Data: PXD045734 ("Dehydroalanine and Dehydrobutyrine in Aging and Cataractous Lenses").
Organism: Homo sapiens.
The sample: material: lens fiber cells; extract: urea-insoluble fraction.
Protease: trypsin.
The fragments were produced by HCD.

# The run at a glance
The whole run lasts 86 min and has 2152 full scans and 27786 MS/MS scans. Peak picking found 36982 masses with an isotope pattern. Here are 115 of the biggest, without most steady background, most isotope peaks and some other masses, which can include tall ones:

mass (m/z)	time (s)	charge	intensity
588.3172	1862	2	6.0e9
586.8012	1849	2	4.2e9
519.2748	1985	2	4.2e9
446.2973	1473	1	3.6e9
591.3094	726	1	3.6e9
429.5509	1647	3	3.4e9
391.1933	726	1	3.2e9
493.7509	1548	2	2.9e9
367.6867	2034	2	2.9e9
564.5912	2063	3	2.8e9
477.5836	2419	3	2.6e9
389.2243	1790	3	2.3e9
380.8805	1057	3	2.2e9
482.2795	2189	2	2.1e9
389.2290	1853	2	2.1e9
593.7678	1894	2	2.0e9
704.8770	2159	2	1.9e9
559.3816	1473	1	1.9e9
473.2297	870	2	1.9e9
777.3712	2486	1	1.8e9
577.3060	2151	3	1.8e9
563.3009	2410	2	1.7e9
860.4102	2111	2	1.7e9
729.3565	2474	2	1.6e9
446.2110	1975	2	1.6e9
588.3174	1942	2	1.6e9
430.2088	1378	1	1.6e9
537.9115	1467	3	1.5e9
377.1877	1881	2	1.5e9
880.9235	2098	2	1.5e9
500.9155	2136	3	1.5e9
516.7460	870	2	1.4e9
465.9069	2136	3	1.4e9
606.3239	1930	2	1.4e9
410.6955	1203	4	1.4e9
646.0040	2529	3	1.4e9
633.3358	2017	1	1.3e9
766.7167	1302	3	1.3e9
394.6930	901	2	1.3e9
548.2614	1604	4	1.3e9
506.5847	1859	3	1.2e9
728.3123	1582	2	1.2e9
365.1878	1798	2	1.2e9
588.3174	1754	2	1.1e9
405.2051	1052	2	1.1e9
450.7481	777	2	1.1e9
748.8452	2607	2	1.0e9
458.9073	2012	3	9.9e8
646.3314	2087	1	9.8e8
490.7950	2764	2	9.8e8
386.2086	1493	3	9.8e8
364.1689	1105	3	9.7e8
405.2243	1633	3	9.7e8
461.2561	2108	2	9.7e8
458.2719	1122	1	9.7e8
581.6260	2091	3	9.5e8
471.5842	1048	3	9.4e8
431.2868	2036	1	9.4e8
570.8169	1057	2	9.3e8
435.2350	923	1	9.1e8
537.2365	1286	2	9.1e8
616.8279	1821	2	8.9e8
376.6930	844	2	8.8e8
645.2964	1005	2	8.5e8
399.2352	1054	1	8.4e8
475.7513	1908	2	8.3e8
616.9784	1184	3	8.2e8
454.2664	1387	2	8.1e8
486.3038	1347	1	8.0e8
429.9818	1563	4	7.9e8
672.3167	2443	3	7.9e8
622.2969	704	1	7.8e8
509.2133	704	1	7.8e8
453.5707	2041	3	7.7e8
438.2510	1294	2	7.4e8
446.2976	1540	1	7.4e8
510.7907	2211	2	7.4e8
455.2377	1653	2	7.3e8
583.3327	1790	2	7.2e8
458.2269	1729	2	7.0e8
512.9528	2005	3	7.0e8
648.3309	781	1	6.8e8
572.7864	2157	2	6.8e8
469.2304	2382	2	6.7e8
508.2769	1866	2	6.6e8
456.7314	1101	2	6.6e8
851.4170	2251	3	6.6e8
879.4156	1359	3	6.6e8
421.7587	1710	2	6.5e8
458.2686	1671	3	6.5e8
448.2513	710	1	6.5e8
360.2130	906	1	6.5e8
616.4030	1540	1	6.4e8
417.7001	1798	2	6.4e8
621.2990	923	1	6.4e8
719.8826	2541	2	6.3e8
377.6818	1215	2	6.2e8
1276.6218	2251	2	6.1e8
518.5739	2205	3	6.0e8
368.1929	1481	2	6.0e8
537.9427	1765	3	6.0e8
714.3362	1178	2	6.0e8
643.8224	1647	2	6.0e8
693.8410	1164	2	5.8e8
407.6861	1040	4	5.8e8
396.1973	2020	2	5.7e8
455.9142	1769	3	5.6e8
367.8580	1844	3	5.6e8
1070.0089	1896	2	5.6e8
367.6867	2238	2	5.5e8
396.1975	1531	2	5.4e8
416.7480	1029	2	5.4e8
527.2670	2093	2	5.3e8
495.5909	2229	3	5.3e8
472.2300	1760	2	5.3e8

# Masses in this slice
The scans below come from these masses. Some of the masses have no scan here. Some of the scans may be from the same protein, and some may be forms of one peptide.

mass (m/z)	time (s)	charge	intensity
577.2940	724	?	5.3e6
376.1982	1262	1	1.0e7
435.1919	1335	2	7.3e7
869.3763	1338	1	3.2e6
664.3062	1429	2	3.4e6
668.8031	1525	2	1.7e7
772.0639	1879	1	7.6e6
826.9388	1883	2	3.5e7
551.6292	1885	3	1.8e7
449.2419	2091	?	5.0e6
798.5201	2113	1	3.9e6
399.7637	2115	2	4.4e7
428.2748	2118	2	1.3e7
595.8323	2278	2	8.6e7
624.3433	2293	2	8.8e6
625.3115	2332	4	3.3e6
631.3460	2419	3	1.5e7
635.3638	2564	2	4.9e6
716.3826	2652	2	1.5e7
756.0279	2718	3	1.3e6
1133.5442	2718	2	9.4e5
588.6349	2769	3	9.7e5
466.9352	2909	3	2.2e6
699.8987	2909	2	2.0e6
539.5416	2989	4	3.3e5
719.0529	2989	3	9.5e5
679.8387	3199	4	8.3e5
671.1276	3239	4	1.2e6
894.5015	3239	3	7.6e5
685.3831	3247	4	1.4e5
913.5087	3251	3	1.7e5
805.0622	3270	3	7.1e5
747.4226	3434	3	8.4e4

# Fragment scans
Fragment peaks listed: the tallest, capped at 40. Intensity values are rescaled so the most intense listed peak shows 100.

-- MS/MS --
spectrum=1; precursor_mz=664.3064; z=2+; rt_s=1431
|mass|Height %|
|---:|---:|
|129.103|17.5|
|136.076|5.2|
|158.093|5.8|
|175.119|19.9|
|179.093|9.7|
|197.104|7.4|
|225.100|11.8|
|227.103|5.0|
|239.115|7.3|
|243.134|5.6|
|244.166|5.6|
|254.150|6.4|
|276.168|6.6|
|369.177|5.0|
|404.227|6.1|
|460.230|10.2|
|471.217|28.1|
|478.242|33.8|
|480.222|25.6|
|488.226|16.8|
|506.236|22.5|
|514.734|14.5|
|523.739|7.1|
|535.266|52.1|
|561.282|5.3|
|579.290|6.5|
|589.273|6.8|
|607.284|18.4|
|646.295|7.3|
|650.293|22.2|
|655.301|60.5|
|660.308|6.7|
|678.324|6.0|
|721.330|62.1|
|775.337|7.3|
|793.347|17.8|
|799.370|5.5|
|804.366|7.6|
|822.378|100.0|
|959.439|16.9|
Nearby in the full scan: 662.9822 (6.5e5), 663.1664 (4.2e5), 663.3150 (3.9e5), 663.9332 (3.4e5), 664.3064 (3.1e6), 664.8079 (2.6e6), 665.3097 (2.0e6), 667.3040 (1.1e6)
Match: [Gln->pyro-Glu]-QGLSHTADMQTR (99%)
Explained peaks:
m/z 175.119: y1
m/z 276.168: y2
m/z 404.227: y3
m/z 535.266: y4
m/z 650.293: y5
m/z 721.330: y6
m/z 822.378: y7
m/z 959.439: y8
m/z 480.222: y8 2+
m/z 523.739: y9 2+
m/z 369.177: b4
m/z 506.236: b5
m/z 607.284: b6
m/z 678.324: b7
m/z 793.347: b8
m/z 158.093: y1-NH3
m/z 804.366: y7-H2O
m/z 471.217: y8-H2O 2+
m/z 514.734: y9-H2O 2+
m/z 488.226: b5-H2O
m/z 589.273: b6-H2O
m/z 660.308: b7-H2O
m/z 775.337: b8-H2O
m/z 254.150: a3
m/z 478.242: a5
m/z 579.290: a6
m/z 655.301: parent-H2O 2+
m/z 197.104: int SH-CO
m/z 225.100: int SH
m/z 239.115: int HT

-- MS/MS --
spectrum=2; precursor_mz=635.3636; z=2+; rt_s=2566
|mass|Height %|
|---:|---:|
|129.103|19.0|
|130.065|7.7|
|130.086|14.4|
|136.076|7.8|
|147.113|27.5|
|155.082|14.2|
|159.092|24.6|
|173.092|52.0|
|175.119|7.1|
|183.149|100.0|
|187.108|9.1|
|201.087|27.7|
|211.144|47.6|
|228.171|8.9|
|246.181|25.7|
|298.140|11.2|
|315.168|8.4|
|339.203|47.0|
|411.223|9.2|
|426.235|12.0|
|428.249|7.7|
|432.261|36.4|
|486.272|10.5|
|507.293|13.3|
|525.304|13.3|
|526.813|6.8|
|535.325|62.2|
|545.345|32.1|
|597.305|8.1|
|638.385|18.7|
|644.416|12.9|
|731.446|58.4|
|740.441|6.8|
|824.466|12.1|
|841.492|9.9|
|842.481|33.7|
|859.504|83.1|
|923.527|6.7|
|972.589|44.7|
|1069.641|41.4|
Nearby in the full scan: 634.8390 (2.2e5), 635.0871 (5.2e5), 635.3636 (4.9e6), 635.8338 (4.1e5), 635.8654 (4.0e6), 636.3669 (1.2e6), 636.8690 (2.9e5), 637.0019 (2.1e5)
Match: AEPLQSVLWVK (99%)
Explained peaks:
m/z 147.113: y1
m/z 246.181: y2
m/z 432.261: y3
m/z 545.345: y4
m/z 644.416: y5
m/z 731.446: y6
m/z 859.504: y7
m/z 972.589: y8
m/z 1069.641: y9
m/z 535.325: y9 2+
m/z 201.087: b2
m/z 298.140: b3
m/z 411.223: b4
m/z 129.103: y1-H2O
m/z 130.086: y1-NH3
m/z 228.171: y2-H2O
m/z 841.492: y7-H2O
m/z 842.481: y7-NH3
m/z 526.813: y9-NH3 2+
m/z 173.092: a2
m/z 183.149: int PL-CO
m/z 187.108: int SV
m/z 211.144: int PL
m/z 315.168: int QSV
m/z 339.203: int PLQ
m/z 426.235: int PLQS
m/z 428.249: int LQSV
m/z 486.272: int SVLW
m/z 525.304: int PLQSV
m/z 638.385: int PLQSVL
m/z 159.092: immonium W

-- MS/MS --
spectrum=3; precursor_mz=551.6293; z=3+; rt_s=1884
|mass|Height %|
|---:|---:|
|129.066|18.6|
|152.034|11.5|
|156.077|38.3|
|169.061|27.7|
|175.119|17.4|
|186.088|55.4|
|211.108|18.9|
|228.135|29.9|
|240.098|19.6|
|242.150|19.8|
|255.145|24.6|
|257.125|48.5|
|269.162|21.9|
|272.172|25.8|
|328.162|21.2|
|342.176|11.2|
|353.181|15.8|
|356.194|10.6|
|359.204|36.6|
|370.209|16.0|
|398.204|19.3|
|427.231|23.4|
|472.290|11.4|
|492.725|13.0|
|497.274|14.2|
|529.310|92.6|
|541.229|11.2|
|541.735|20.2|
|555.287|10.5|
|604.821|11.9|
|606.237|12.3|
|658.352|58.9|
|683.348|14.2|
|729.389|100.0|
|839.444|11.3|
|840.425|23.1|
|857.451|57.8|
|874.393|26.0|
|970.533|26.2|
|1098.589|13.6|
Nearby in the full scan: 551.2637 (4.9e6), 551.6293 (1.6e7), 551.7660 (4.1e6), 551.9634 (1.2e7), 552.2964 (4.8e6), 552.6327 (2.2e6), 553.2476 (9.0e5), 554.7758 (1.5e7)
Match: GQAAVQQLQAEGLSPR (99%)
Explained peaks:
m/z 175.119: y1
m/z 272.172: y2
m/z 359.204: y3
m/z 472.290: y4
m/z 529.310: y5
m/z 658.352: y6
m/z 729.389: y7
m/z 857.451: y8
m/z 970.533: y9
m/z 1098.589: y10
m/z 186.088: b2
m/z 257.125: b3
m/z 328.162: b4
m/z 427.231: b5
m/z 555.287: b6
m/z 683.348: b7
m/z 255.145: y2-NH3
m/z 342.176: y3-NH3
m/z 228.135: y4-NH3 2+
m/z 356.194: y7-H2O 2+
m/z 839.444: y8-H2O
m/z 840.425: y8-NH3
m/z 604.821: y11-H2O 2+
m/z 169.061: b2-NH3
m/z 240.098: b3-NH3
m/z 242.150: int QL
m/z 370.209: int QQL

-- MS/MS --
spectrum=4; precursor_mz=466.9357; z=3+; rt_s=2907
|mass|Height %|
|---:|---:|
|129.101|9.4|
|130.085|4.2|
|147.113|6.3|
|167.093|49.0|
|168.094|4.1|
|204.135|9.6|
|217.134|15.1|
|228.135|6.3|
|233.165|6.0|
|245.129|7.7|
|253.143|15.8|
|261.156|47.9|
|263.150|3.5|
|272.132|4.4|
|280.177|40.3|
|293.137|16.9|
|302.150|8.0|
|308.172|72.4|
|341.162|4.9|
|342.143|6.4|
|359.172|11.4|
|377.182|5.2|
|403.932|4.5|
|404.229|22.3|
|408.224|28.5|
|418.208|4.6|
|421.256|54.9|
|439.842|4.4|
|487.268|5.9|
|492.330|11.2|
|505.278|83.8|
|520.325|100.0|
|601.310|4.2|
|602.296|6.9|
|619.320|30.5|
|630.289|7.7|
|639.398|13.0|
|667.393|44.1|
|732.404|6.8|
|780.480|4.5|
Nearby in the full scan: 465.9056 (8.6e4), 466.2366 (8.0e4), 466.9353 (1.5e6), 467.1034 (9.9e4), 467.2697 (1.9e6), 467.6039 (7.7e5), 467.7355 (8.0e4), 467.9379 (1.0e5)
Match: [Carbamidomethyl]-HLLVFINPFGGK (60%); H[Carbamidomethyl]LLVFINPFGGK (10%)
The site of the modification is ambiguous.
Explained peaks (best match):
m/z 147.113: y1
m/z 204.135: y2
m/z 261.156: y3
m/z 408.224: y4
m/z 505.278: y5
m/z 253.143: y5 2+
m/z 619.320: y6
m/z 732.404: y7
m/z 308.172: b2
m/z 421.256: b3
m/z 520.325: b4
m/z 667.393: b5
m/z 780.480: b6
m/z 130.085: y1-NH3
m/z 602.296: y6-NH3
m/z 167.093: a1
m/z 280.177: a2
m/z 492.330: a4
m/z 639.398: a5
m/z 217.134: int PF-CO
m/z 228.135: int IN
m/z 245.129: int PF
m/z 302.150: int PFG
m/z 359.172: int NPF
m/z 168.094: a1 isotope

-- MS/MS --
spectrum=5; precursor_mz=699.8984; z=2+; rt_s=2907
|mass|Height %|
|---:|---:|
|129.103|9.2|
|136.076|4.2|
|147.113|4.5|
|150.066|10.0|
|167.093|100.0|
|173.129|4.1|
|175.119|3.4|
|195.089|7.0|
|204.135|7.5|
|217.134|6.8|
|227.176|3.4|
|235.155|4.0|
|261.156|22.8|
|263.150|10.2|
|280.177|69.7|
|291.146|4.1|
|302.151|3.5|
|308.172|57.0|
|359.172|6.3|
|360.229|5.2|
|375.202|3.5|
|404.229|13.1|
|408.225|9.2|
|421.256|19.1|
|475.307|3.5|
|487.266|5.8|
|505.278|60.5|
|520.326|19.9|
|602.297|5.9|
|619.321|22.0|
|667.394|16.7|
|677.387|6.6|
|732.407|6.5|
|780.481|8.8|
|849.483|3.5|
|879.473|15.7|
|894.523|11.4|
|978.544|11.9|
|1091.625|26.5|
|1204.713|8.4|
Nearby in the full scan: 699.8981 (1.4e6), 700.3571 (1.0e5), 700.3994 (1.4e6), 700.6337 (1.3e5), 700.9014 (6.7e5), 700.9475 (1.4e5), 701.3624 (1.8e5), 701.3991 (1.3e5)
Match: [Carbamidomethyl]-HLLVFINPFGGK (50%); H[Carbamidomethyl]LLVFINPFGGK (40%)
The site of the modification is ambiguous.
Explained peaks (best match):
m/z 147.113: y1
m/z 204.135: y2
m/z 261.156: y3
m/z 408.225: y4
m/z 505.278: y5
m/z 619.321: y6
m/z 732.407: y7
m/z 879.473: y8
m/z 978.544: y9
m/z 1091.625: y10
m/z 1204.713: y11
m/z 195.089: b1
m/z 308.172: b2
m/z 421.256: b3
m/z 520.326: b4
m/z 667.394: b5
m/z 780.481: b6
m/z 894.523: b7
m/z 129.103: y1-H2O
m/z 602.297: y6-NH3
m/z 167.093: a1
m/z 280.177: a2
m/z 227.176: int LL
m/z 302.151: int PFG
m/z 359.172: int NPF
m/z 360.229: int LVF
m/z 375.202: int FIN

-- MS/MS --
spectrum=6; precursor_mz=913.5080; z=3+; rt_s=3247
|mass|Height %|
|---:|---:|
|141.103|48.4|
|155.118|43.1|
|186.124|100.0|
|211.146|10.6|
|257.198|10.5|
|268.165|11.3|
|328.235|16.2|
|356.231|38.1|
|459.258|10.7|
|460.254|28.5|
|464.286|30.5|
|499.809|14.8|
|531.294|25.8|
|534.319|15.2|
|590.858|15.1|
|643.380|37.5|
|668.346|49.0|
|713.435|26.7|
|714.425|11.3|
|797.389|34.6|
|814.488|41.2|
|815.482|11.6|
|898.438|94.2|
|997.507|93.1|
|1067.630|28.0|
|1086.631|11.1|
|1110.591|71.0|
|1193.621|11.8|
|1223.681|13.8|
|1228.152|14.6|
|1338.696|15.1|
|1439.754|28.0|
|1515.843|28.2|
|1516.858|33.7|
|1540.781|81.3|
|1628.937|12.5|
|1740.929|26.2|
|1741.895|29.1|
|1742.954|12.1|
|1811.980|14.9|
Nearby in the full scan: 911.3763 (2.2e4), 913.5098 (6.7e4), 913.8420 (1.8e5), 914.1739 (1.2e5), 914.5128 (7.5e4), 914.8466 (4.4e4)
Match: [Carbamidomethyl]-KVAPLFTLASITTDIIVTEHANQAK (90%)
Explained peaks:
m/z 460.254: y4
m/z 531.294: y5
m/z 668.346: y6
m/z 797.389: y7
m/z 898.438: y8
m/z 997.507: y9
m/z 1110.591: y10
m/z 1223.681: y11
m/z 1338.696: y12
m/z 1439.754: y13
m/z 1540.781: y14
m/z 1740.929: y16
m/z 1811.980: y17
m/z 186.124: b1
m/z 356.231: b3
m/z 713.435: b6
m/z 814.488: b7
m/z 464.286: b8 2+
m/z 499.809: b9 2+
m/z 1515.843: b14
m/z 1628.937: b15
m/z 268.165: b2-NH3
m/z 1067.630: b10-H2O
m/z 534.319: b10-H2O 2+
m/z 590.858: b11-H2O 2+
m/z 257.198: a2
m/z 328.235: a3
m/z 211.146: int PL
m/z 459.258: int PLFT
m/z 643.380: int PLFTLA
m/z 1516.858: b14 isotope

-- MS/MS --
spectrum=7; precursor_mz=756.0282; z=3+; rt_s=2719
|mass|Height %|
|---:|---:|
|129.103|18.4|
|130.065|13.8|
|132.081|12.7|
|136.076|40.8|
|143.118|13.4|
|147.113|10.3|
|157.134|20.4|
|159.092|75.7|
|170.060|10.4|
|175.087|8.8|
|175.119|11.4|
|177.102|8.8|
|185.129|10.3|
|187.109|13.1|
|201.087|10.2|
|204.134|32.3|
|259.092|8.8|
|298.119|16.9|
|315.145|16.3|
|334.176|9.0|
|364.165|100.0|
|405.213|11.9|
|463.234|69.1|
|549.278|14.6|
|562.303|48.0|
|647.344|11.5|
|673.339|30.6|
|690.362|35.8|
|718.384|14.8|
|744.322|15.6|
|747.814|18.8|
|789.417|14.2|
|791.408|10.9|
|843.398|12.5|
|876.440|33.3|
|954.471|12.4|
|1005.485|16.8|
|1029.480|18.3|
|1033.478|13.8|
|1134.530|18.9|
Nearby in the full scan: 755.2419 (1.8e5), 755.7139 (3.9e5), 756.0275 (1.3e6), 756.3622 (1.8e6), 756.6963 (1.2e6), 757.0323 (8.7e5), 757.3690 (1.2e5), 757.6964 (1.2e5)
Match: ALYGLEAAEDVEEWQVVC[Carbamidomethyl]GK (99%)
Explained peaks:
m/z 147.113: y1
m/z 204.134: y2
m/z 364.165: y3
m/z 463.234: y4
m/z 562.303: y5
m/z 690.362: y6
m/z 876.440: y7
m/z 1005.485: y8
m/z 1134.530: y9
m/z 185.129: b2
m/z 405.213: b4
m/z 647.344: b6
m/z 718.384: b7
m/z 789.417: b8
m/z 1033.478: b10
m/z 129.103: y1-H2O
m/z 187.109: y2-NH3
m/z 673.339: y6-NH3
m/z 157.134: a2
m/z 201.087: int EA
m/z 259.092: int EE
m/z 315.145: int WQ
m/z 334.176: int LYG
m/z 136.076: immonium Y
m/z 159.092: immonium W

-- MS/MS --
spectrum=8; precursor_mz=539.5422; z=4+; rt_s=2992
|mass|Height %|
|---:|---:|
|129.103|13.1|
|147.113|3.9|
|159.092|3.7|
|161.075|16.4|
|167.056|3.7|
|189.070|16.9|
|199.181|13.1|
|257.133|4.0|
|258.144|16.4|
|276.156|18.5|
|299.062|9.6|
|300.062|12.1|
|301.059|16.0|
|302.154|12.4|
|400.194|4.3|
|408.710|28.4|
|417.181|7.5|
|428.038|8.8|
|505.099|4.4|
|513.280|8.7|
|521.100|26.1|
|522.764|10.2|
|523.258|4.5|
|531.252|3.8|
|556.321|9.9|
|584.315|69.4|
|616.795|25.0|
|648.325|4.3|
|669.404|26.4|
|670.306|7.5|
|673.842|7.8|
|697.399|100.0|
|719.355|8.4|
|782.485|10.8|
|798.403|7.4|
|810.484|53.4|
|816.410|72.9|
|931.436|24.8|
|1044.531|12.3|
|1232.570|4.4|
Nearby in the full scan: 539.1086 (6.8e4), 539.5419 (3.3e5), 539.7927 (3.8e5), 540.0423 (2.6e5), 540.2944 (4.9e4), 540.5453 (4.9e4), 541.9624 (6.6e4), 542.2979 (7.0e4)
Match: NRELAILLGMLDPAEKDEK (99%)
Explained peaks:
m/z 147.113: y1
m/z 276.156: y2
m/z 648.325: y5
m/z 719.355: y6
m/z 816.410: y7
m/z 408.710: y7 2+
m/z 931.436: y8
m/z 1044.531: y9
m/z 522.764: y9 2+
m/z 1232.570: y11
m/z 616.795: y11 2+
m/z 400.194: b3
m/z 513.280: b4
m/z 584.315: b5
m/z 697.399: b6
m/z 810.484: b7
m/z 556.321: b10 2+
m/z 129.103: y1-H2O
m/z 258.144: y2-H2O
m/z 798.403: y7-H2O
m/z 669.404: a6
m/z 782.485: a7
m/z 161.075: int GM-CO
m/z 189.070: int GM
m/z 302.154: int LGM
m/z 417.181: int GMLD
m/z 670.306: int PAEKDE

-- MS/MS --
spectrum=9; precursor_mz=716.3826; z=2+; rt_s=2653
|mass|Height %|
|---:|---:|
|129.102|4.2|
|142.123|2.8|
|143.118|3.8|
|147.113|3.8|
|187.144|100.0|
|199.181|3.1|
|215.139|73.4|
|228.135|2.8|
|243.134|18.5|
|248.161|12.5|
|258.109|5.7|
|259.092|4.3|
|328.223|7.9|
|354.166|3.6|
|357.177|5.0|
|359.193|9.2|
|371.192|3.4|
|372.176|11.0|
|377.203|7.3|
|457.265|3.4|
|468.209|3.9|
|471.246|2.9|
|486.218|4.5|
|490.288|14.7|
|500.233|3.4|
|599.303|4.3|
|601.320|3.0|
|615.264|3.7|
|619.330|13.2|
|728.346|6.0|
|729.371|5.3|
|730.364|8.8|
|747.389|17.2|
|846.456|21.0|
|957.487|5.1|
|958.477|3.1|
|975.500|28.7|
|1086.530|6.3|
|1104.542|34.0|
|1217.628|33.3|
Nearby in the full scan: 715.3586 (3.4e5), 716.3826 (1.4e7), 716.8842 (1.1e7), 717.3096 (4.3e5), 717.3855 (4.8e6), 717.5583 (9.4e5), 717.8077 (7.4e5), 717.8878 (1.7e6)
Match: TLLEEVQELETK (99%)
Explained peaks:
m/z 147.113: y1
m/z 248.161: y2
m/z 377.203: y3
m/z 490.288: y4
m/z 619.330: y5
m/z 747.389: y6
m/z 846.456: y7
m/z 975.500: y8
m/z 1104.542: y9
m/z 1217.628: y10
m/z 215.139: b2
m/z 328.223: b3
m/z 457.265: b4
m/z 129.102: y1-H2O
m/z 359.193: y3-H2O
m/z 601.320: y5-H2O
m/z 729.371: y6-H2O
m/z 730.364: y6-NH3
m/z 957.487: y8-H2O
m/z 958.477: y8-NH3
m/z 1086.530: y9-H2O
m/z 187.144: a2
m/z 228.135: int VQ
m/z 243.134: int LE
m/z 258.109: int QE
m/z 259.092: int EE
m/z 354.166: int LEE-H2O
m/z 357.177: int EVQ
m/z 371.192: int QEL
m/z 372.176: int LEE
m/z 471.246: int LEEV
m/z 486.218: int EEVQ
m/z 500.233: int QELE

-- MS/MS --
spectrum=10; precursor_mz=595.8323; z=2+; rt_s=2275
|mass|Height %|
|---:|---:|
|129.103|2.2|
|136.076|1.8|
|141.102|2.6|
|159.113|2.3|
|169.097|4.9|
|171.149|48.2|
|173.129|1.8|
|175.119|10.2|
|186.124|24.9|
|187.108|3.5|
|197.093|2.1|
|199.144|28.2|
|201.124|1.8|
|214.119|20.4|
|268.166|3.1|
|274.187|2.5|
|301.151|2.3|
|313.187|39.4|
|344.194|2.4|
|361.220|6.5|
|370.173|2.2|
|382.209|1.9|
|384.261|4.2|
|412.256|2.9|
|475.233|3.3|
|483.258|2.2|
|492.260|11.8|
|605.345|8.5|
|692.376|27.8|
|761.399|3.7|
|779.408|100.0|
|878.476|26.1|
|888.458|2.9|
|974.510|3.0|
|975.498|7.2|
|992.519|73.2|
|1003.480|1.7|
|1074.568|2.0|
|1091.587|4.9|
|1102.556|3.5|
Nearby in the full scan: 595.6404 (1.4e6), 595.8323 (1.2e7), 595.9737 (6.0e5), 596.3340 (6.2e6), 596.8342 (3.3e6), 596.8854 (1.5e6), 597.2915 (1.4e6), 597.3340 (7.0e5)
Match: VVNVSSIMSVR (99%)
Explained peaks:
m/z 175.119: y1
m/z 274.187: y2
m/z 361.220: y3
m/z 492.260: y4
m/z 605.345: y5
m/z 692.376: y6
m/z 779.408: y7
m/z 878.476: y8
m/z 992.519: y9
m/z 1091.587: y10
m/z 199.144: b2
m/z 313.187: b3
m/z 412.256: b4
m/z 344.194: y3-NH3
m/z 475.233: y4-NH3
m/z 761.399: y7-H2O
m/z 974.510: y9-H2O
m/z 975.498: y9-NH3
m/z 1074.568: y10-NH3
m/z 171.149: a2
m/z 384.261: a4
m/z 159.113: int VS-CO
m/z 169.097: int VS-H2O
m/z 173.129: int SI-CO
m/z 186.124: int VN-CO
m/z 187.108: int VS
m/z 201.124: int SI
m/z 214.119: int VN
m/z 301.151: int NVS

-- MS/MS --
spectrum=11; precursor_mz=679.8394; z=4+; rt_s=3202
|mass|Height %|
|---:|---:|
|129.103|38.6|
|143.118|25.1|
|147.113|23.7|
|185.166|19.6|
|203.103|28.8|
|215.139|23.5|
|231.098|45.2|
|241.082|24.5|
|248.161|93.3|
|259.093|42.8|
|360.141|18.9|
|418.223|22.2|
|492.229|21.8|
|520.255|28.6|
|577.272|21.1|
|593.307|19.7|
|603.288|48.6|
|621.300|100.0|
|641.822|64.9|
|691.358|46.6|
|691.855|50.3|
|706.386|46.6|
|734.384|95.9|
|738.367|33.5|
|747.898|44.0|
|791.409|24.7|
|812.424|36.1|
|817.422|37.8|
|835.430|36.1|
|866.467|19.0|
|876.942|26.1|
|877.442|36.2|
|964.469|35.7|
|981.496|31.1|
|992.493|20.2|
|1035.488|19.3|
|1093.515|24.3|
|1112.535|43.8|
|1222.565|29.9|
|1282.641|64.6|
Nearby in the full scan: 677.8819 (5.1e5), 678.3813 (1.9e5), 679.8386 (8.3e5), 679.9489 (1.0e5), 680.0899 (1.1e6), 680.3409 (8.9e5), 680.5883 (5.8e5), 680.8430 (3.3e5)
Match: FRSETITEEELVGLMN[Deamidated]KFVEDTK (99%)
Explained peaks:
m/z 147.113: y1
m/z 248.161: y2
m/z 492.229: y4
m/z 738.367: y6
m/z 866.467: y7
m/z 981.496: y8
m/z 1112.535: y9
m/z 1282.641: y11
m/z 641.822: y11 2+
m/z 691.358: y12 2+
m/z 747.898: y13 2+
m/z 812.424: y14 2+
m/z 876.942: y15 2+
m/z 520.255: b4
m/z 621.300: b5
m/z 734.384: b6
m/z 835.430: b7
m/z 418.223: b7 2+
m/z 964.469: b8
m/z 1093.515: b9
m/z 1222.565: b10
m/z 129.103: y1-H2O
m/z 603.288: b5-H2O
m/z 817.422: b7-H2O
m/z 593.307: a5
m/z 706.386: a6
m/z 203.103: int ET-CO
m/z 215.139: int TI
m/z 231.098: int ET
m/z 241.082: int EE-H2O
m/z 259.093: int EE
m/z 360.141: int TEE
m/z 691.855: y12 2+ isotope
m/z 877.442: y15 2+ isotope

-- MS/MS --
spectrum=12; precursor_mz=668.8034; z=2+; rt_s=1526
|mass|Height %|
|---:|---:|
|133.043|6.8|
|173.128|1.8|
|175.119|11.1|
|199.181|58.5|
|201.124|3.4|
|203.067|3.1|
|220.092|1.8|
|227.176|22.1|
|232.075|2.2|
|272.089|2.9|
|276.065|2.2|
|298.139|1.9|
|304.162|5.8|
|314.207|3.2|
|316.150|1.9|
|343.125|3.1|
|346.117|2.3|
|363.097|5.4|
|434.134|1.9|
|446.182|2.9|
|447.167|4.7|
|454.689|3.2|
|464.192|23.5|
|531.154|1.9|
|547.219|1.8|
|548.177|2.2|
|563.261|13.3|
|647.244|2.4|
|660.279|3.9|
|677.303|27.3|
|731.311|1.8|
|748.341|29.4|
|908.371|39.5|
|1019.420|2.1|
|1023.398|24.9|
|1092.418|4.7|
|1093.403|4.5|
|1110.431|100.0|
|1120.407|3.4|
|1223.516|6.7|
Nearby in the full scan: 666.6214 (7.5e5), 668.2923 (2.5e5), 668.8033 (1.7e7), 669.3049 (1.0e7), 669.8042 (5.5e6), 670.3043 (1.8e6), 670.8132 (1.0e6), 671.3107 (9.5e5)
Match: LLSDC[Carbamidomethyl]ANVC[Carbamidomethyl]ER (99%)
Explained peaks:
m/z 175.119: y1
m/z 304.162: y2
m/z 464.192: y3
m/z 563.261: y4
m/z 677.303: y5
m/z 748.341: y6
m/z 908.371: y7
m/z 454.689: y7 2+
m/z 1023.398: y8
m/z 1110.431: y9
m/z 1223.516: y10
m/z 227.176: b2
m/z 314.207: b3
m/z 446.182: y3-H2O
m/z 447.167: y3-NH3
m/z 731.311: y6-NH3
m/z 1092.418: y9-H2O
m/z 1093.403: y9-NH3
m/z 199.181: a2
m/z 173.128: int LS-CO
m/z 201.124: int LS
m/z 203.067: int SD
m/z 232.075: int C[Carbamidomethyl]A
m/z 276.065: int DC[Carbamidomethyl]
m/z 298.139: int LSD-H2O
m/z 316.150: int LSD
m/z 346.117: int C[Carbamidomethyl]AN
m/z 363.097: int SDC[Carbamidomethyl]
m/z 434.134: int SDC[Carbamidomethyl]A
m/z 133.043: immonium C(cam)

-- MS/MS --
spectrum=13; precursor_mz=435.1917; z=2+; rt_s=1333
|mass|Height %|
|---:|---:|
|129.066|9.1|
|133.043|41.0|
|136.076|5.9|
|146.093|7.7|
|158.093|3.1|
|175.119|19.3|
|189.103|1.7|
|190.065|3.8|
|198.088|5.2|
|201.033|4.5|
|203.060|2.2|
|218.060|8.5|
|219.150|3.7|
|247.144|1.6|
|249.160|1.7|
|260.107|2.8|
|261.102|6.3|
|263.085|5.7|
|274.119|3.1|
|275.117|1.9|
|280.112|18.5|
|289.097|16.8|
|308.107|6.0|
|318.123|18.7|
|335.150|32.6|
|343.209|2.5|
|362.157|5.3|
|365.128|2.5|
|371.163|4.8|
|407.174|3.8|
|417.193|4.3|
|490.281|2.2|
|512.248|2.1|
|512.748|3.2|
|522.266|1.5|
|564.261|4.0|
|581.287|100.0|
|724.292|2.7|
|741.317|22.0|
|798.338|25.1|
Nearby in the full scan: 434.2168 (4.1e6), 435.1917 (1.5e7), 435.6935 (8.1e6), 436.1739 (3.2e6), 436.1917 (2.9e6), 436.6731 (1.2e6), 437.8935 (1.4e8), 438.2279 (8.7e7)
Match: AGC[Carbamidomethyl]FVC[Carbamidomethyl]R (99%)
Explained peaks:
m/z 175.119: y1
m/z 335.150: y2
m/z 581.287: y4
m/z 741.317: y5
m/z 371.163: y5 2+
m/z 798.338: y6
m/z 129.066: b2
m/z 289.097: b3
m/z 158.093: y1-NH3
m/z 318.123: y2-NH3
m/z 417.193: y3-NH3
m/z 564.261: y4-NH3
m/z 724.292: y5-NH3
m/z 261.102: a3
m/z 190.065: int GC[Carbamidomethyl]-CO
m/z 218.060: int GC[Carbamidomethyl]
m/z 219.150: int FV-CO
m/z 247.144: int FV
m/z 260.107: int VC[Carbamidomethyl]
m/z 280.112: int C[Carbamidomethyl]F-CO
m/z 308.107: int C[Carbamidomethyl]F
m/z 365.128: int GC[Carbamidomethyl]F
m/z 407.174: int C[Carbamidomethyl]FV
m/z 133.043: immonium C(cam)

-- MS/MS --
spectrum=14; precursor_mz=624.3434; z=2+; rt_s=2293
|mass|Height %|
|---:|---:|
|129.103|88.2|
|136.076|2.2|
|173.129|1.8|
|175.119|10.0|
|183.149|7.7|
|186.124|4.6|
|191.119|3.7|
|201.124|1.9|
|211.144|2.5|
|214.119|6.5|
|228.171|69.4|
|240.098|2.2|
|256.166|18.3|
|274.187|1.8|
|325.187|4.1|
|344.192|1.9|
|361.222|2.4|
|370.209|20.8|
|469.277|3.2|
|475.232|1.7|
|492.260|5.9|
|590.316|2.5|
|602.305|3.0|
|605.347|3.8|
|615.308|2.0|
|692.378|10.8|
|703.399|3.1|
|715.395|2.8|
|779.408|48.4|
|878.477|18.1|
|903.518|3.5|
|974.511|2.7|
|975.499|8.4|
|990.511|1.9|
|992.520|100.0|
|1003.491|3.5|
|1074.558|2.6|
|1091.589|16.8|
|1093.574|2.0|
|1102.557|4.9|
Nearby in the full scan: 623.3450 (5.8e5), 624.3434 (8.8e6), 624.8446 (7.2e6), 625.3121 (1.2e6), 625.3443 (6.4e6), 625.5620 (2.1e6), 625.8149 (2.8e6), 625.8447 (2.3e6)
Relative to scan 10, the neutral mass is about 57.02 Da heavier. Recurring here: scan 10's y3, y4, y5, y6, y7, y8, y9 and y10. Moved by the same mass: that scan's b2 to 256.166, b3 to 370.209, b4 to 469.277.
Match: [Carbamidomethyl]-VVNVSSIMSVR (85%)
Explained peaks:
m/z 175.119: y1
m/z 274.187: y2
m/z 361.222: y3
m/z 492.260: y4
m/z 605.347: y5
m/z 692.378: y6
m/z 779.408: y7
m/z 878.477: y8
m/z 992.520: y9
m/z 1091.589: y10
m/z 256.166: b2
m/z 370.209: b3
m/z 469.277: b4
m/z 344.192: y3-NH3
m/z 475.232: y4-NH3
m/z 975.499: y9-NH3
m/z 1074.558: y10-NH3
m/z 129.103: a1
m/z 228.171: a2
m/z 173.129: int SI-CO
m/z 186.124: int VN-CO
m/z 201.124: int SI
m/z 214.119: int VN

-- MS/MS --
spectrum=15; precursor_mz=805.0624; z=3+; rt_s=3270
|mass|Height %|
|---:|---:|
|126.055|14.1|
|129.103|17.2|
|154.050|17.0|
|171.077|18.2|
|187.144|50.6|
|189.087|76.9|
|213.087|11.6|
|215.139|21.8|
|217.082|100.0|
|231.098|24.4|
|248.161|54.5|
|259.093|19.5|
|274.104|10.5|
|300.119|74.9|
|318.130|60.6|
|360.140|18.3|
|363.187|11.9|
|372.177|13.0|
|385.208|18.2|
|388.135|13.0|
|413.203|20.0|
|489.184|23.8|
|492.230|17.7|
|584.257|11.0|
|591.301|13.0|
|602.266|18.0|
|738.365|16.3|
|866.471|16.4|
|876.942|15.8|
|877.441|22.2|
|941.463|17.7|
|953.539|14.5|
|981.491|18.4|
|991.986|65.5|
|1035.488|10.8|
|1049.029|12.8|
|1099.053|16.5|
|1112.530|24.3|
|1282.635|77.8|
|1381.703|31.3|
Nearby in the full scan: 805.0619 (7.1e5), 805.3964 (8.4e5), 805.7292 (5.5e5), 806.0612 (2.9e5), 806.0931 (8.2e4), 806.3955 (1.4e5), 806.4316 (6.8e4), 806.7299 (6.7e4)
Relative to scan 11, the neutral mass is about 303.16 Da lighter. The peaks in common include scan 11's y2, y4, y6, y8, y9, y11 and y15 2+. Moved by the same mass: that scan's b5 to 318.130 (b3 here).
Match: SETITEEELVGLMN[Deamidated]KFVEDTK (99%)
Explained peaks:
m/z 248.161: y2
m/z 363.187: y3
m/z 492.230: y4
m/z 591.301: y5
m/z 738.365: y6
m/z 981.491: y8
m/z 1112.530: y9
m/z 1282.635: y11
m/z 1381.703: y12
m/z 876.942: y15 2+
m/z 941.463: y16 2+
m/z 991.986: y17 2+
m/z 1099.053: y19 2+
m/z 217.082: b2
m/z 318.130: b3
m/z 129.103: y1-H2O
m/z 300.119: b3-H2O
m/z 413.203: b4-H2O
m/z 189.087: a2
m/z 187.144: int TI-CO
m/z 213.087: int ET-H2O
m/z 215.139: int TI
m/z 231.098: int ET
m/z 259.093: int EE
m/z 360.140: int TEE
m/z 372.177: int EEL
m/z 388.135: int EEE
m/z 489.184: int TEEE
m/z 877.441: y15 2+ isotope

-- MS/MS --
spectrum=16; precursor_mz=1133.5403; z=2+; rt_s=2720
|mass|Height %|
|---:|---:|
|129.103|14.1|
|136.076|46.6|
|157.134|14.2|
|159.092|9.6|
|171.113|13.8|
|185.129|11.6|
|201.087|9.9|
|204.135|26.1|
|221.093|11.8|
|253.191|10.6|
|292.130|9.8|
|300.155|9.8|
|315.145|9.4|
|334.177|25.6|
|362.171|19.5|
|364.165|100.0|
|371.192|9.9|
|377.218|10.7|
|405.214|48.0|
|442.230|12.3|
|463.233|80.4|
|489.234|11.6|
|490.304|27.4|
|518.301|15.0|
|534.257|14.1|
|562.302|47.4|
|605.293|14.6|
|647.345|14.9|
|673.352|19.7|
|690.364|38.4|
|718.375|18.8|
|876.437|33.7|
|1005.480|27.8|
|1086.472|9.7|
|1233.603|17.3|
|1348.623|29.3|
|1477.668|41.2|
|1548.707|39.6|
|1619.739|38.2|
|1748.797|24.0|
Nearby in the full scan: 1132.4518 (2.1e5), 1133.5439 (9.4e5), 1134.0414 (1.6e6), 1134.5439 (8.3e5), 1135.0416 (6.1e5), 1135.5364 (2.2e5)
Same neutral mass as scan 7, in a different charge state and at about the same time. The peaks in common include scan 7's b7, y2, y3, y4, y5, y6, y7 and y8.
Match: ALYGLEAAEDVEEWQVVC[Carbamidomethyl]GK (99%)
Explained peaks:
m/z 204.135: y2
m/z 364.165: y3
m/z 463.233: y4
m/z 562.302: y5
m/z 690.364: y6
m/z 876.437: y7
m/z 1005.480: y8
m/z 1233.603: y10
m/z 1348.623: y11
m/z 1477.668: y12
m/z 1548.707: y13
m/z 1619.739: y14
m/z 1748.797: y15
m/z 185.129: b2
m/z 405.214: b4
m/z 518.301: b5
m/z 647.345: b6
m/z 718.375: b7
m/z 129.103: y1-H2O
m/z 157.134: a2
m/z 377.218: a4
m/z 490.304: a5
m/z 171.113: int GL
m/z 201.087: int EA
m/z 221.093: int YG
m/z 300.155: int GLE
m/z 315.145: int WQ
m/z 334.177: int LYG
m/z 371.192: int GLEA
m/z 136.076: immonium Y
m/z 159.092: immonium W

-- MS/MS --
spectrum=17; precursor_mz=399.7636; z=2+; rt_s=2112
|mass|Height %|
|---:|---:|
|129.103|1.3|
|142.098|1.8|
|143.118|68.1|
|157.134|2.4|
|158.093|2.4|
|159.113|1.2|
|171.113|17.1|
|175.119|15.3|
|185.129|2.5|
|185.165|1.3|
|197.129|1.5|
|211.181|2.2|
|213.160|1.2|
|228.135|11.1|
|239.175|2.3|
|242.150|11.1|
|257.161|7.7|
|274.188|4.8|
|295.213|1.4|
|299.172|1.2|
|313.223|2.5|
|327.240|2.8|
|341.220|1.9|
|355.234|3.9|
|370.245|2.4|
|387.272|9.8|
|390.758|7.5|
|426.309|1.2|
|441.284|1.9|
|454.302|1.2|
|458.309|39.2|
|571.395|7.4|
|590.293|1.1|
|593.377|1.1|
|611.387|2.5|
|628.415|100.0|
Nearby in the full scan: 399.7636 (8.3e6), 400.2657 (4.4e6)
Match: GIGLAIVR (99%)
Explained peaks:
m/z 175.119: y1
m/z 274.188: y2
m/z 387.272: y3
m/z 458.309: y4
m/z 571.395: y5
m/z 628.415: y6
m/z 171.113: b2
m/z 228.135: b3
m/z 341.220: b4
m/z 158.093: y1-NH3
m/z 257.161: y2-NH3
m/z 370.245: y3-NH3
m/z 441.284: y4-NH3
m/z 611.387: y6-NH3
m/z 143.118: a2
m/z 313.223: a4
m/z 390.758: parent-H2O 2+
m/z 157.134: int LA-CO
m/z 185.129: int LA
m/z 185.165: int IV-CO
m/z 213.160: int IV
m/z 242.150: int GLA
m/z 355.234: int IGLA

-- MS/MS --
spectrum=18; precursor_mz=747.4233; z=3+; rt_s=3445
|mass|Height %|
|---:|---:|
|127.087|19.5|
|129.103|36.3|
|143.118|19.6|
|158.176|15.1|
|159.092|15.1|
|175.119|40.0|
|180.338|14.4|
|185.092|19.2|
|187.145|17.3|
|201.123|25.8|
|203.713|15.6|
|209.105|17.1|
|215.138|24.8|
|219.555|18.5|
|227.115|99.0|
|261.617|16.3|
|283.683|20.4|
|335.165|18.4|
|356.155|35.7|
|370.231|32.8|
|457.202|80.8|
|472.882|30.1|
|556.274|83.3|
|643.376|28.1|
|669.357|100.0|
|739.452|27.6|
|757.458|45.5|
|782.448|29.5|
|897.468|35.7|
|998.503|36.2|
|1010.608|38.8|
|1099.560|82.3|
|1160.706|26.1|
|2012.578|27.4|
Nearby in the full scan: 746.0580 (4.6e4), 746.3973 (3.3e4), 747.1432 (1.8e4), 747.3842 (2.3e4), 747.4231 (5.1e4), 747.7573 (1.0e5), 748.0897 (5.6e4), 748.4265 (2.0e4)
Match: KVAPLFTLASITTDIIVTEHA (99%)
Explained peaks:
m/z 227.115: y2
m/z 356.155: y3
m/z 457.202: y4
m/z 556.274: y5
m/z 669.357: y6
m/z 782.448: y7
m/z 897.468: y8
m/z 998.503: y9
m/z 1099.560: y10
m/z 757.458: b7
m/z 209.105: y2-H2O
m/z 739.452: b7-H2O
m/z 370.231: b7-H2O 2+
m/z 1010.608: b10-H2O
m/z 187.145: int TL-CO
m/z 201.123: int SI
m/z 215.138: int TL

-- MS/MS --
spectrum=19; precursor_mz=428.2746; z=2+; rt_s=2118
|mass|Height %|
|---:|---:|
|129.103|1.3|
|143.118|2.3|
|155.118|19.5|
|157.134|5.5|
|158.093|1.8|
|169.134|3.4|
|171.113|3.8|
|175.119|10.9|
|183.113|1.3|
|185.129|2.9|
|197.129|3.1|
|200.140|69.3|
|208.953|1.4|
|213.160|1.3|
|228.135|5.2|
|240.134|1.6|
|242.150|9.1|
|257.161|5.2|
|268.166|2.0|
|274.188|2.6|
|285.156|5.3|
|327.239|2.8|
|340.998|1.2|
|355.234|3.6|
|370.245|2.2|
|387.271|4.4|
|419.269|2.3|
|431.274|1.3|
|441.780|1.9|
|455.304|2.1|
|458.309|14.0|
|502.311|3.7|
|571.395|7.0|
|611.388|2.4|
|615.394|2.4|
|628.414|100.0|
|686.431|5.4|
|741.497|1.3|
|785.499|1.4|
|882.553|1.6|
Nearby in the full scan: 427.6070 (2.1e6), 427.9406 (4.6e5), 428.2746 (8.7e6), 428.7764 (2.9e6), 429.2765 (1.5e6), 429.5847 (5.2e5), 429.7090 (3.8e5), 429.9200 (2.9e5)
Relative to scan 17, this peptide measures about 57.02 Da heavier. Shared peaks include that scan's y1, y2, y3, y4, y5 and y6. Moved by the same mass: that scan's b2 to 228.135, b3 to 285.156.
Match: [Carbamidomethyl]-GIGLAIVR (85%)
Explained peaks:
m/z 175.119: y1
m/z 274.188: y2
m/z 387.271: y3
m/z 458.309: y4
m/z 571.395: y5
m/z 628.414: y6
m/z 741.497: y7
m/z 228.135: b2
m/z 285.156: b3
m/z 158.093: y1-NH3
m/z 370.245: y3-NH3
m/z 611.388: y6-NH3
m/z 200.140: a2
m/z 257.161: a3
m/z 419.269: parent-H2O 2+
m/z 143.118: int IG-CO
m/z 157.134: int LA-CO
m/z 171.113: int IG
m/z 185.129: int LA
m/z 213.160: int IV
m/z 242.150: int GLA
m/z 355.234: int IGLA

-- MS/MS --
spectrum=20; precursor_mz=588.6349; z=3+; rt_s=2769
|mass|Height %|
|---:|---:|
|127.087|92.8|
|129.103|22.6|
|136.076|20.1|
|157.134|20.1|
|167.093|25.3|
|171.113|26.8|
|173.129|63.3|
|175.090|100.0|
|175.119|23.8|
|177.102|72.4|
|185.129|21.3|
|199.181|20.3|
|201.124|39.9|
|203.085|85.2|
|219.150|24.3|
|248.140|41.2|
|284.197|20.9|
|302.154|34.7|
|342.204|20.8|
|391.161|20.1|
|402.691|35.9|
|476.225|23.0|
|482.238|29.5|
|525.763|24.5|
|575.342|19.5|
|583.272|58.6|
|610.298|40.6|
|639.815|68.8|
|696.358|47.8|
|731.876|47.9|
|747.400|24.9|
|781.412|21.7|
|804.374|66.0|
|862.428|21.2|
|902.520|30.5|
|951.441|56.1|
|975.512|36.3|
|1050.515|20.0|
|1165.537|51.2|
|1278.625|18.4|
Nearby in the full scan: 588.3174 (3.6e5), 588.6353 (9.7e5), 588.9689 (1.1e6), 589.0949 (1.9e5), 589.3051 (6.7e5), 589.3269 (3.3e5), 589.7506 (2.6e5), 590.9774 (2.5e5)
Match: AMVALIDVFH[Carbamidomethyl]QYSGR (90%)
Explained peaks:
m/z 175.119: y1
m/z 482.238: y4
m/z 610.298: y5
m/z 804.374: y6
m/z 402.691: y6 2+
m/z 951.441: y7
m/z 476.225: y7 2+
m/z 1050.515: y8
m/z 525.763: y8 2+
m/z 1165.537: y9
m/z 583.272: y9 2+
m/z 1278.625: y10
m/z 639.815: y10 2+
m/z 696.358: y11 2+
m/z 731.876: y12 2+
m/z 781.412: y13 2+
m/z 203.085: b2
m/z 302.154: b3
m/z 175.090: a2
m/z 157.134: int AL-CO
m/z 171.113: int VA
m/z 185.129: int AL
m/z 284.197: int VAL
m/z 342.204: int LID
m/z 136.076: immonium Y

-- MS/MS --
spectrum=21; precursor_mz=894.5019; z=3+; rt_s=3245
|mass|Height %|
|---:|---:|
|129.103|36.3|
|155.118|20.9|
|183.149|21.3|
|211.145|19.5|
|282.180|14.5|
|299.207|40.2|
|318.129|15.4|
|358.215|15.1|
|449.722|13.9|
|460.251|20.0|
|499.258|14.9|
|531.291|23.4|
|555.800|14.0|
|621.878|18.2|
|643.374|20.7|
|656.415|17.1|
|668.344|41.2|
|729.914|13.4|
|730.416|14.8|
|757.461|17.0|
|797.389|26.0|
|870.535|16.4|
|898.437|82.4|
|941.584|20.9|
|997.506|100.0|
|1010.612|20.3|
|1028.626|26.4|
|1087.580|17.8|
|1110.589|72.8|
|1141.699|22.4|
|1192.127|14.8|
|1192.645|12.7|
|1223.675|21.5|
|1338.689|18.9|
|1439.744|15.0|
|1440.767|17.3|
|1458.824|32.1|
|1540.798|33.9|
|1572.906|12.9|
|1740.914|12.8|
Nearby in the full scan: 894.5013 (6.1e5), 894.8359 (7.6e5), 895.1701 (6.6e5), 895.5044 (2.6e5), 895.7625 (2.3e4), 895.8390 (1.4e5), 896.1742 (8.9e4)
Compared with scan 6, the neutral mass is about 57.02 Da lighter. Recurring here: that scan's y8, y9, y10, y11, y12, y13, y14 and y16. Moved by the same mass: that scan's b3 to 299.207, b6 to 656.415, b7 to 757.461, b14 to 1458.824.
Match: KVAPLFTLASITTDIIVTEHANQAK (99%)
Explained peaks:
m/z 460.251: y4
m/z 531.291: y5
m/z 668.344: y6
m/z 797.389: y7
m/z 898.437: y8
m/z 449.722: y8 2+
m/z 997.506: y9
m/z 499.258: y9 2+
m/z 1110.589: y10
m/z 555.800: y10 2+
m/z 1223.675: y11
m/z 1338.689: y12
m/z 1439.744: y13
m/z 1540.798: y14
m/z 1740.914: y16
m/z 299.207: b3
m/z 656.415: b6
m/z 757.461: b7
m/z 941.584: b9
m/z 1028.626: b10
m/z 1141.699: b11
m/z 621.878: b12 2+
m/z 1458.824: b14
m/z 729.914: b14 2+
m/z 129.103: y1-H2O
m/z 211.145: b2-NH3
m/z 282.180: b3-NH3
m/z 1010.612: b10-H2O
m/z 318.129: int TTD
m/z 358.215: int PLF
m/z 730.416: b14 2+ isotope

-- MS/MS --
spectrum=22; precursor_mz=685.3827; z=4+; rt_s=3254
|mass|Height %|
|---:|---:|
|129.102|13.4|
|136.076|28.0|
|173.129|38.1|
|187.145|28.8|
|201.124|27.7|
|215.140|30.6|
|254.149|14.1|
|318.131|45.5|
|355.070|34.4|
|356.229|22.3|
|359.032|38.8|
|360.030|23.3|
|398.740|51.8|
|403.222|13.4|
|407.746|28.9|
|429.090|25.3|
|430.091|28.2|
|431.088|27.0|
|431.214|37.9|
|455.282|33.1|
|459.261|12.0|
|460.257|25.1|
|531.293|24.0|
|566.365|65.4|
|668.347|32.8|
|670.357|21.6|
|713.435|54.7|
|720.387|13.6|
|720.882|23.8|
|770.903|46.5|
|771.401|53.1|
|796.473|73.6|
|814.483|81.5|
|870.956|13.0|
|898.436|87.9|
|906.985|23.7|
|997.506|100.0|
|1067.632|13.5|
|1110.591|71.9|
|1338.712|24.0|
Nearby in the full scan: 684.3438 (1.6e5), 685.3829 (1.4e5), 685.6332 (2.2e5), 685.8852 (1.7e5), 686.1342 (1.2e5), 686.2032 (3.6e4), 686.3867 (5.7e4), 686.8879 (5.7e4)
Same neutral mass as scan 6, in a different charge state and at about the same time. The peaks in common include scan 6's b7, y4, y5, y6, y8, y9, y10 and y12.
Match: [Carbamidomethyl]-KVAPLFTLASITTDIIVTEHANQAK (70%)
Explained peaks:
m/z 460.257: y4
m/z 531.293: y5
m/z 668.347: y6
m/z 898.436: y8
m/z 997.506: y9
m/z 1110.591: y10
m/z 1338.712: y12
m/z 720.387: y13 2+
m/z 770.903: y14 2+
m/z 870.956: y16 2+
m/z 356.229: b3
m/z 566.365: b5
m/z 713.435: b6
m/z 814.483: b7
m/z 407.746: b7 2+
m/z 129.102: y1-H2O
m/z 201.124: y2-NH3
m/z 796.473: b7-H2O
m/z 398.740: b7-H2O 2+
m/z 455.282: b8-H2O 2+
m/z 1067.632: b10-H2O
m/z 187.145: int TL-CO
m/z 215.140: int TL
m/z 318.131: int TTD
m/z 403.222: int SITT
m/z 431.214: int ITTD
m/z 459.261: int PLFT
m/z 771.401: y14 2+ isotope

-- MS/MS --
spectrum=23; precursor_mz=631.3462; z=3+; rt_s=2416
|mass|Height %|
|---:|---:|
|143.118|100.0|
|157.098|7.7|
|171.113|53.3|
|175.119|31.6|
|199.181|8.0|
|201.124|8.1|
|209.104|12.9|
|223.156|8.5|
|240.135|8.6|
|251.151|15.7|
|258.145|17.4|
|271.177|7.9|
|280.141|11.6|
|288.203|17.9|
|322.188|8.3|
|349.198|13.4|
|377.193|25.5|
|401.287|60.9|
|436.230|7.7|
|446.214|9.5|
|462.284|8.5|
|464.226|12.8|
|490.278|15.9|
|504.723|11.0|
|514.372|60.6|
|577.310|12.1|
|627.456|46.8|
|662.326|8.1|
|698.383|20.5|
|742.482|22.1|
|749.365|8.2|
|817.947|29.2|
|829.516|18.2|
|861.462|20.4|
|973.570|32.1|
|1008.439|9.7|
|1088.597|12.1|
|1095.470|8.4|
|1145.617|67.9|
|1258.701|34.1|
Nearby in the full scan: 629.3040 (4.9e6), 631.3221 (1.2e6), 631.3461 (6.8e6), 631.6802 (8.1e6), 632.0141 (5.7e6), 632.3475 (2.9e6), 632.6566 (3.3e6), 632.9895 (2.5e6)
Match: GLSPAAHLGDGSSDLILIR (99%)
Explained peaks:
m/z 175.119: y1
m/z 288.203: y2
m/z 401.287: y3
m/z 514.372: y4
m/z 627.456: y5
m/z 742.482: y6
m/z 829.516: y7
m/z 973.570: y9
m/z 1088.597: y10
m/z 1145.617: y11
m/z 1258.701: y12
m/z 698.383: y13 2+
m/z 817.947: y16 2+
m/z 861.462: y17 2+
m/z 171.113: b2
m/z 258.145: b3
m/z 271.177: y2-NH3
m/z 240.135: b3-H2O
m/z 143.118: a2
m/z 201.124: int LS
m/z 209.104: int AH
m/z 223.156: int HL-CO
m/z 251.151: int HL
m/z 280.141: int AAH
m/z 322.188: int AHL
m/z 377.193: int PAAH
m/z 490.278: int PAAHL

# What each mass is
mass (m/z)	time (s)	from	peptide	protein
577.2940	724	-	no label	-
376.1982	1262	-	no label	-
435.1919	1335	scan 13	AGC[Carbamidomethyl]FVC[Carbamidomethyl]R	CERK
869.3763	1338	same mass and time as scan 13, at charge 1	AGC[Carbamidomethyl]FVC[Carbamidomethyl]R	CERK
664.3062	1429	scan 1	[Gln->pyro-Glu]-QGLSHTADMQTR	ATP8A2
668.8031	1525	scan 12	LLSDC[Carbamidomethyl]ANVC[Carbamidomethyl]ER	CRYBA2
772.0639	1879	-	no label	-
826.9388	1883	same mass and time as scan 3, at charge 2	GQAAVQQLQAEGLSPR	CBR1 (or a close relative)
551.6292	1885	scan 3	GQAAVQQLQAEGLSPR	CBR1 (or a close relative)
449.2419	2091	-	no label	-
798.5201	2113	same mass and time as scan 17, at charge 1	GIGLAIVR	CBR1
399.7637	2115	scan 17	GIGLAIVR	CBR1
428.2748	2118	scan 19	[Carbamidomethyl]-GIGLAIVR	CBR1
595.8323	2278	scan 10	VVNVSSIMSVR	CBR1
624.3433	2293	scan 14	[Carbamidomethyl]-VVNVSSIMSVR	CBR1
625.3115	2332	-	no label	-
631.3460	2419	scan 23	GLSPAAHLGDGSSDLILIR	CERK
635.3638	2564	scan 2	AEPLQSVLWVK	CERK
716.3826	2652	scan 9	TLLEEVQELETK	ATP8A2
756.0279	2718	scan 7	ALYGLEAAEDVEEWQVVC[Carbamidomethyl]GK	CERK
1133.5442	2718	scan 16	ALYGLEAAEDVEEWQVVC[Carbamidomethyl]GK	CERK
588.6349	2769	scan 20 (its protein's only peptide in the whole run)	AMVALIDVFH[Carbamidomethyl]QYSGR	S100B (rests on one peptide)
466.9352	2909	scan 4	[Carbamidomethyl]-HLLVFINPFGGK (uncertain)	CERK, if the peptide is right
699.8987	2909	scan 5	[Carbamidomethyl]-HLLVFINPFGGK (site uncertain)	CERK
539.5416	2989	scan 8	NRELAILLGMLDPAEKDEK	PRDX6
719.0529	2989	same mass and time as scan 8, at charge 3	NRELAILLGMLDPAEKDEK	PRDX6
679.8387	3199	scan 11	FRSETITEEELVGLMN[Deamidated]KFVEDTK	CBR1
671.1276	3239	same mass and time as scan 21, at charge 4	KVAPLFTLASITTDIIVTEHANQAK	CERK
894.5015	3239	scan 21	KVAPLFTLASITTDIIVTEHANQAK	CERK
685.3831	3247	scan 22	[Carbamidomethyl]-KVAPLFTLASITTDIIVTEHANQAK (uncertain)	CERK, if the peptide is right
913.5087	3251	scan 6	[Carbamidomethyl]-KVAPLFTLASITTDIIVTEHANQAK	CERK
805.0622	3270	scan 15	SETITEEELVGLMN[Deamidated]KFVEDTK	CBR1
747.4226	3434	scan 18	KVAPLFTLASITTDIIVTEHA	CERK

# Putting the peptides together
- Scans 1 and 9: 2 peptides of Phospholipid-transporting ATPase IB (ATP8A2, Q9NTI2). These scans cover residues 217-228 and 1099-1110 of its 1188 residues.
- Scans 2, 5, 6, 7, 13, 16, 18, 21 and 23: 7 peptides of Ceramide kinase (CERK, Q8TCT0). These scans cover residues 7-17, 132-143, 153-177, 349-355, 368-387 and 406-424 of its 537 residues. Scans 4 and 22 may belong here too.
- Scans 3, 10, 11, 14, 15, 17 and 19: 5 peptides of Carbonyl reductase [NADPH] 1 (CBR1, P16152). These scans cover residues 16-23, 43-58, 135-145 and 158-180 of its 277 residues. 1 of the peptides could also come from a close relative.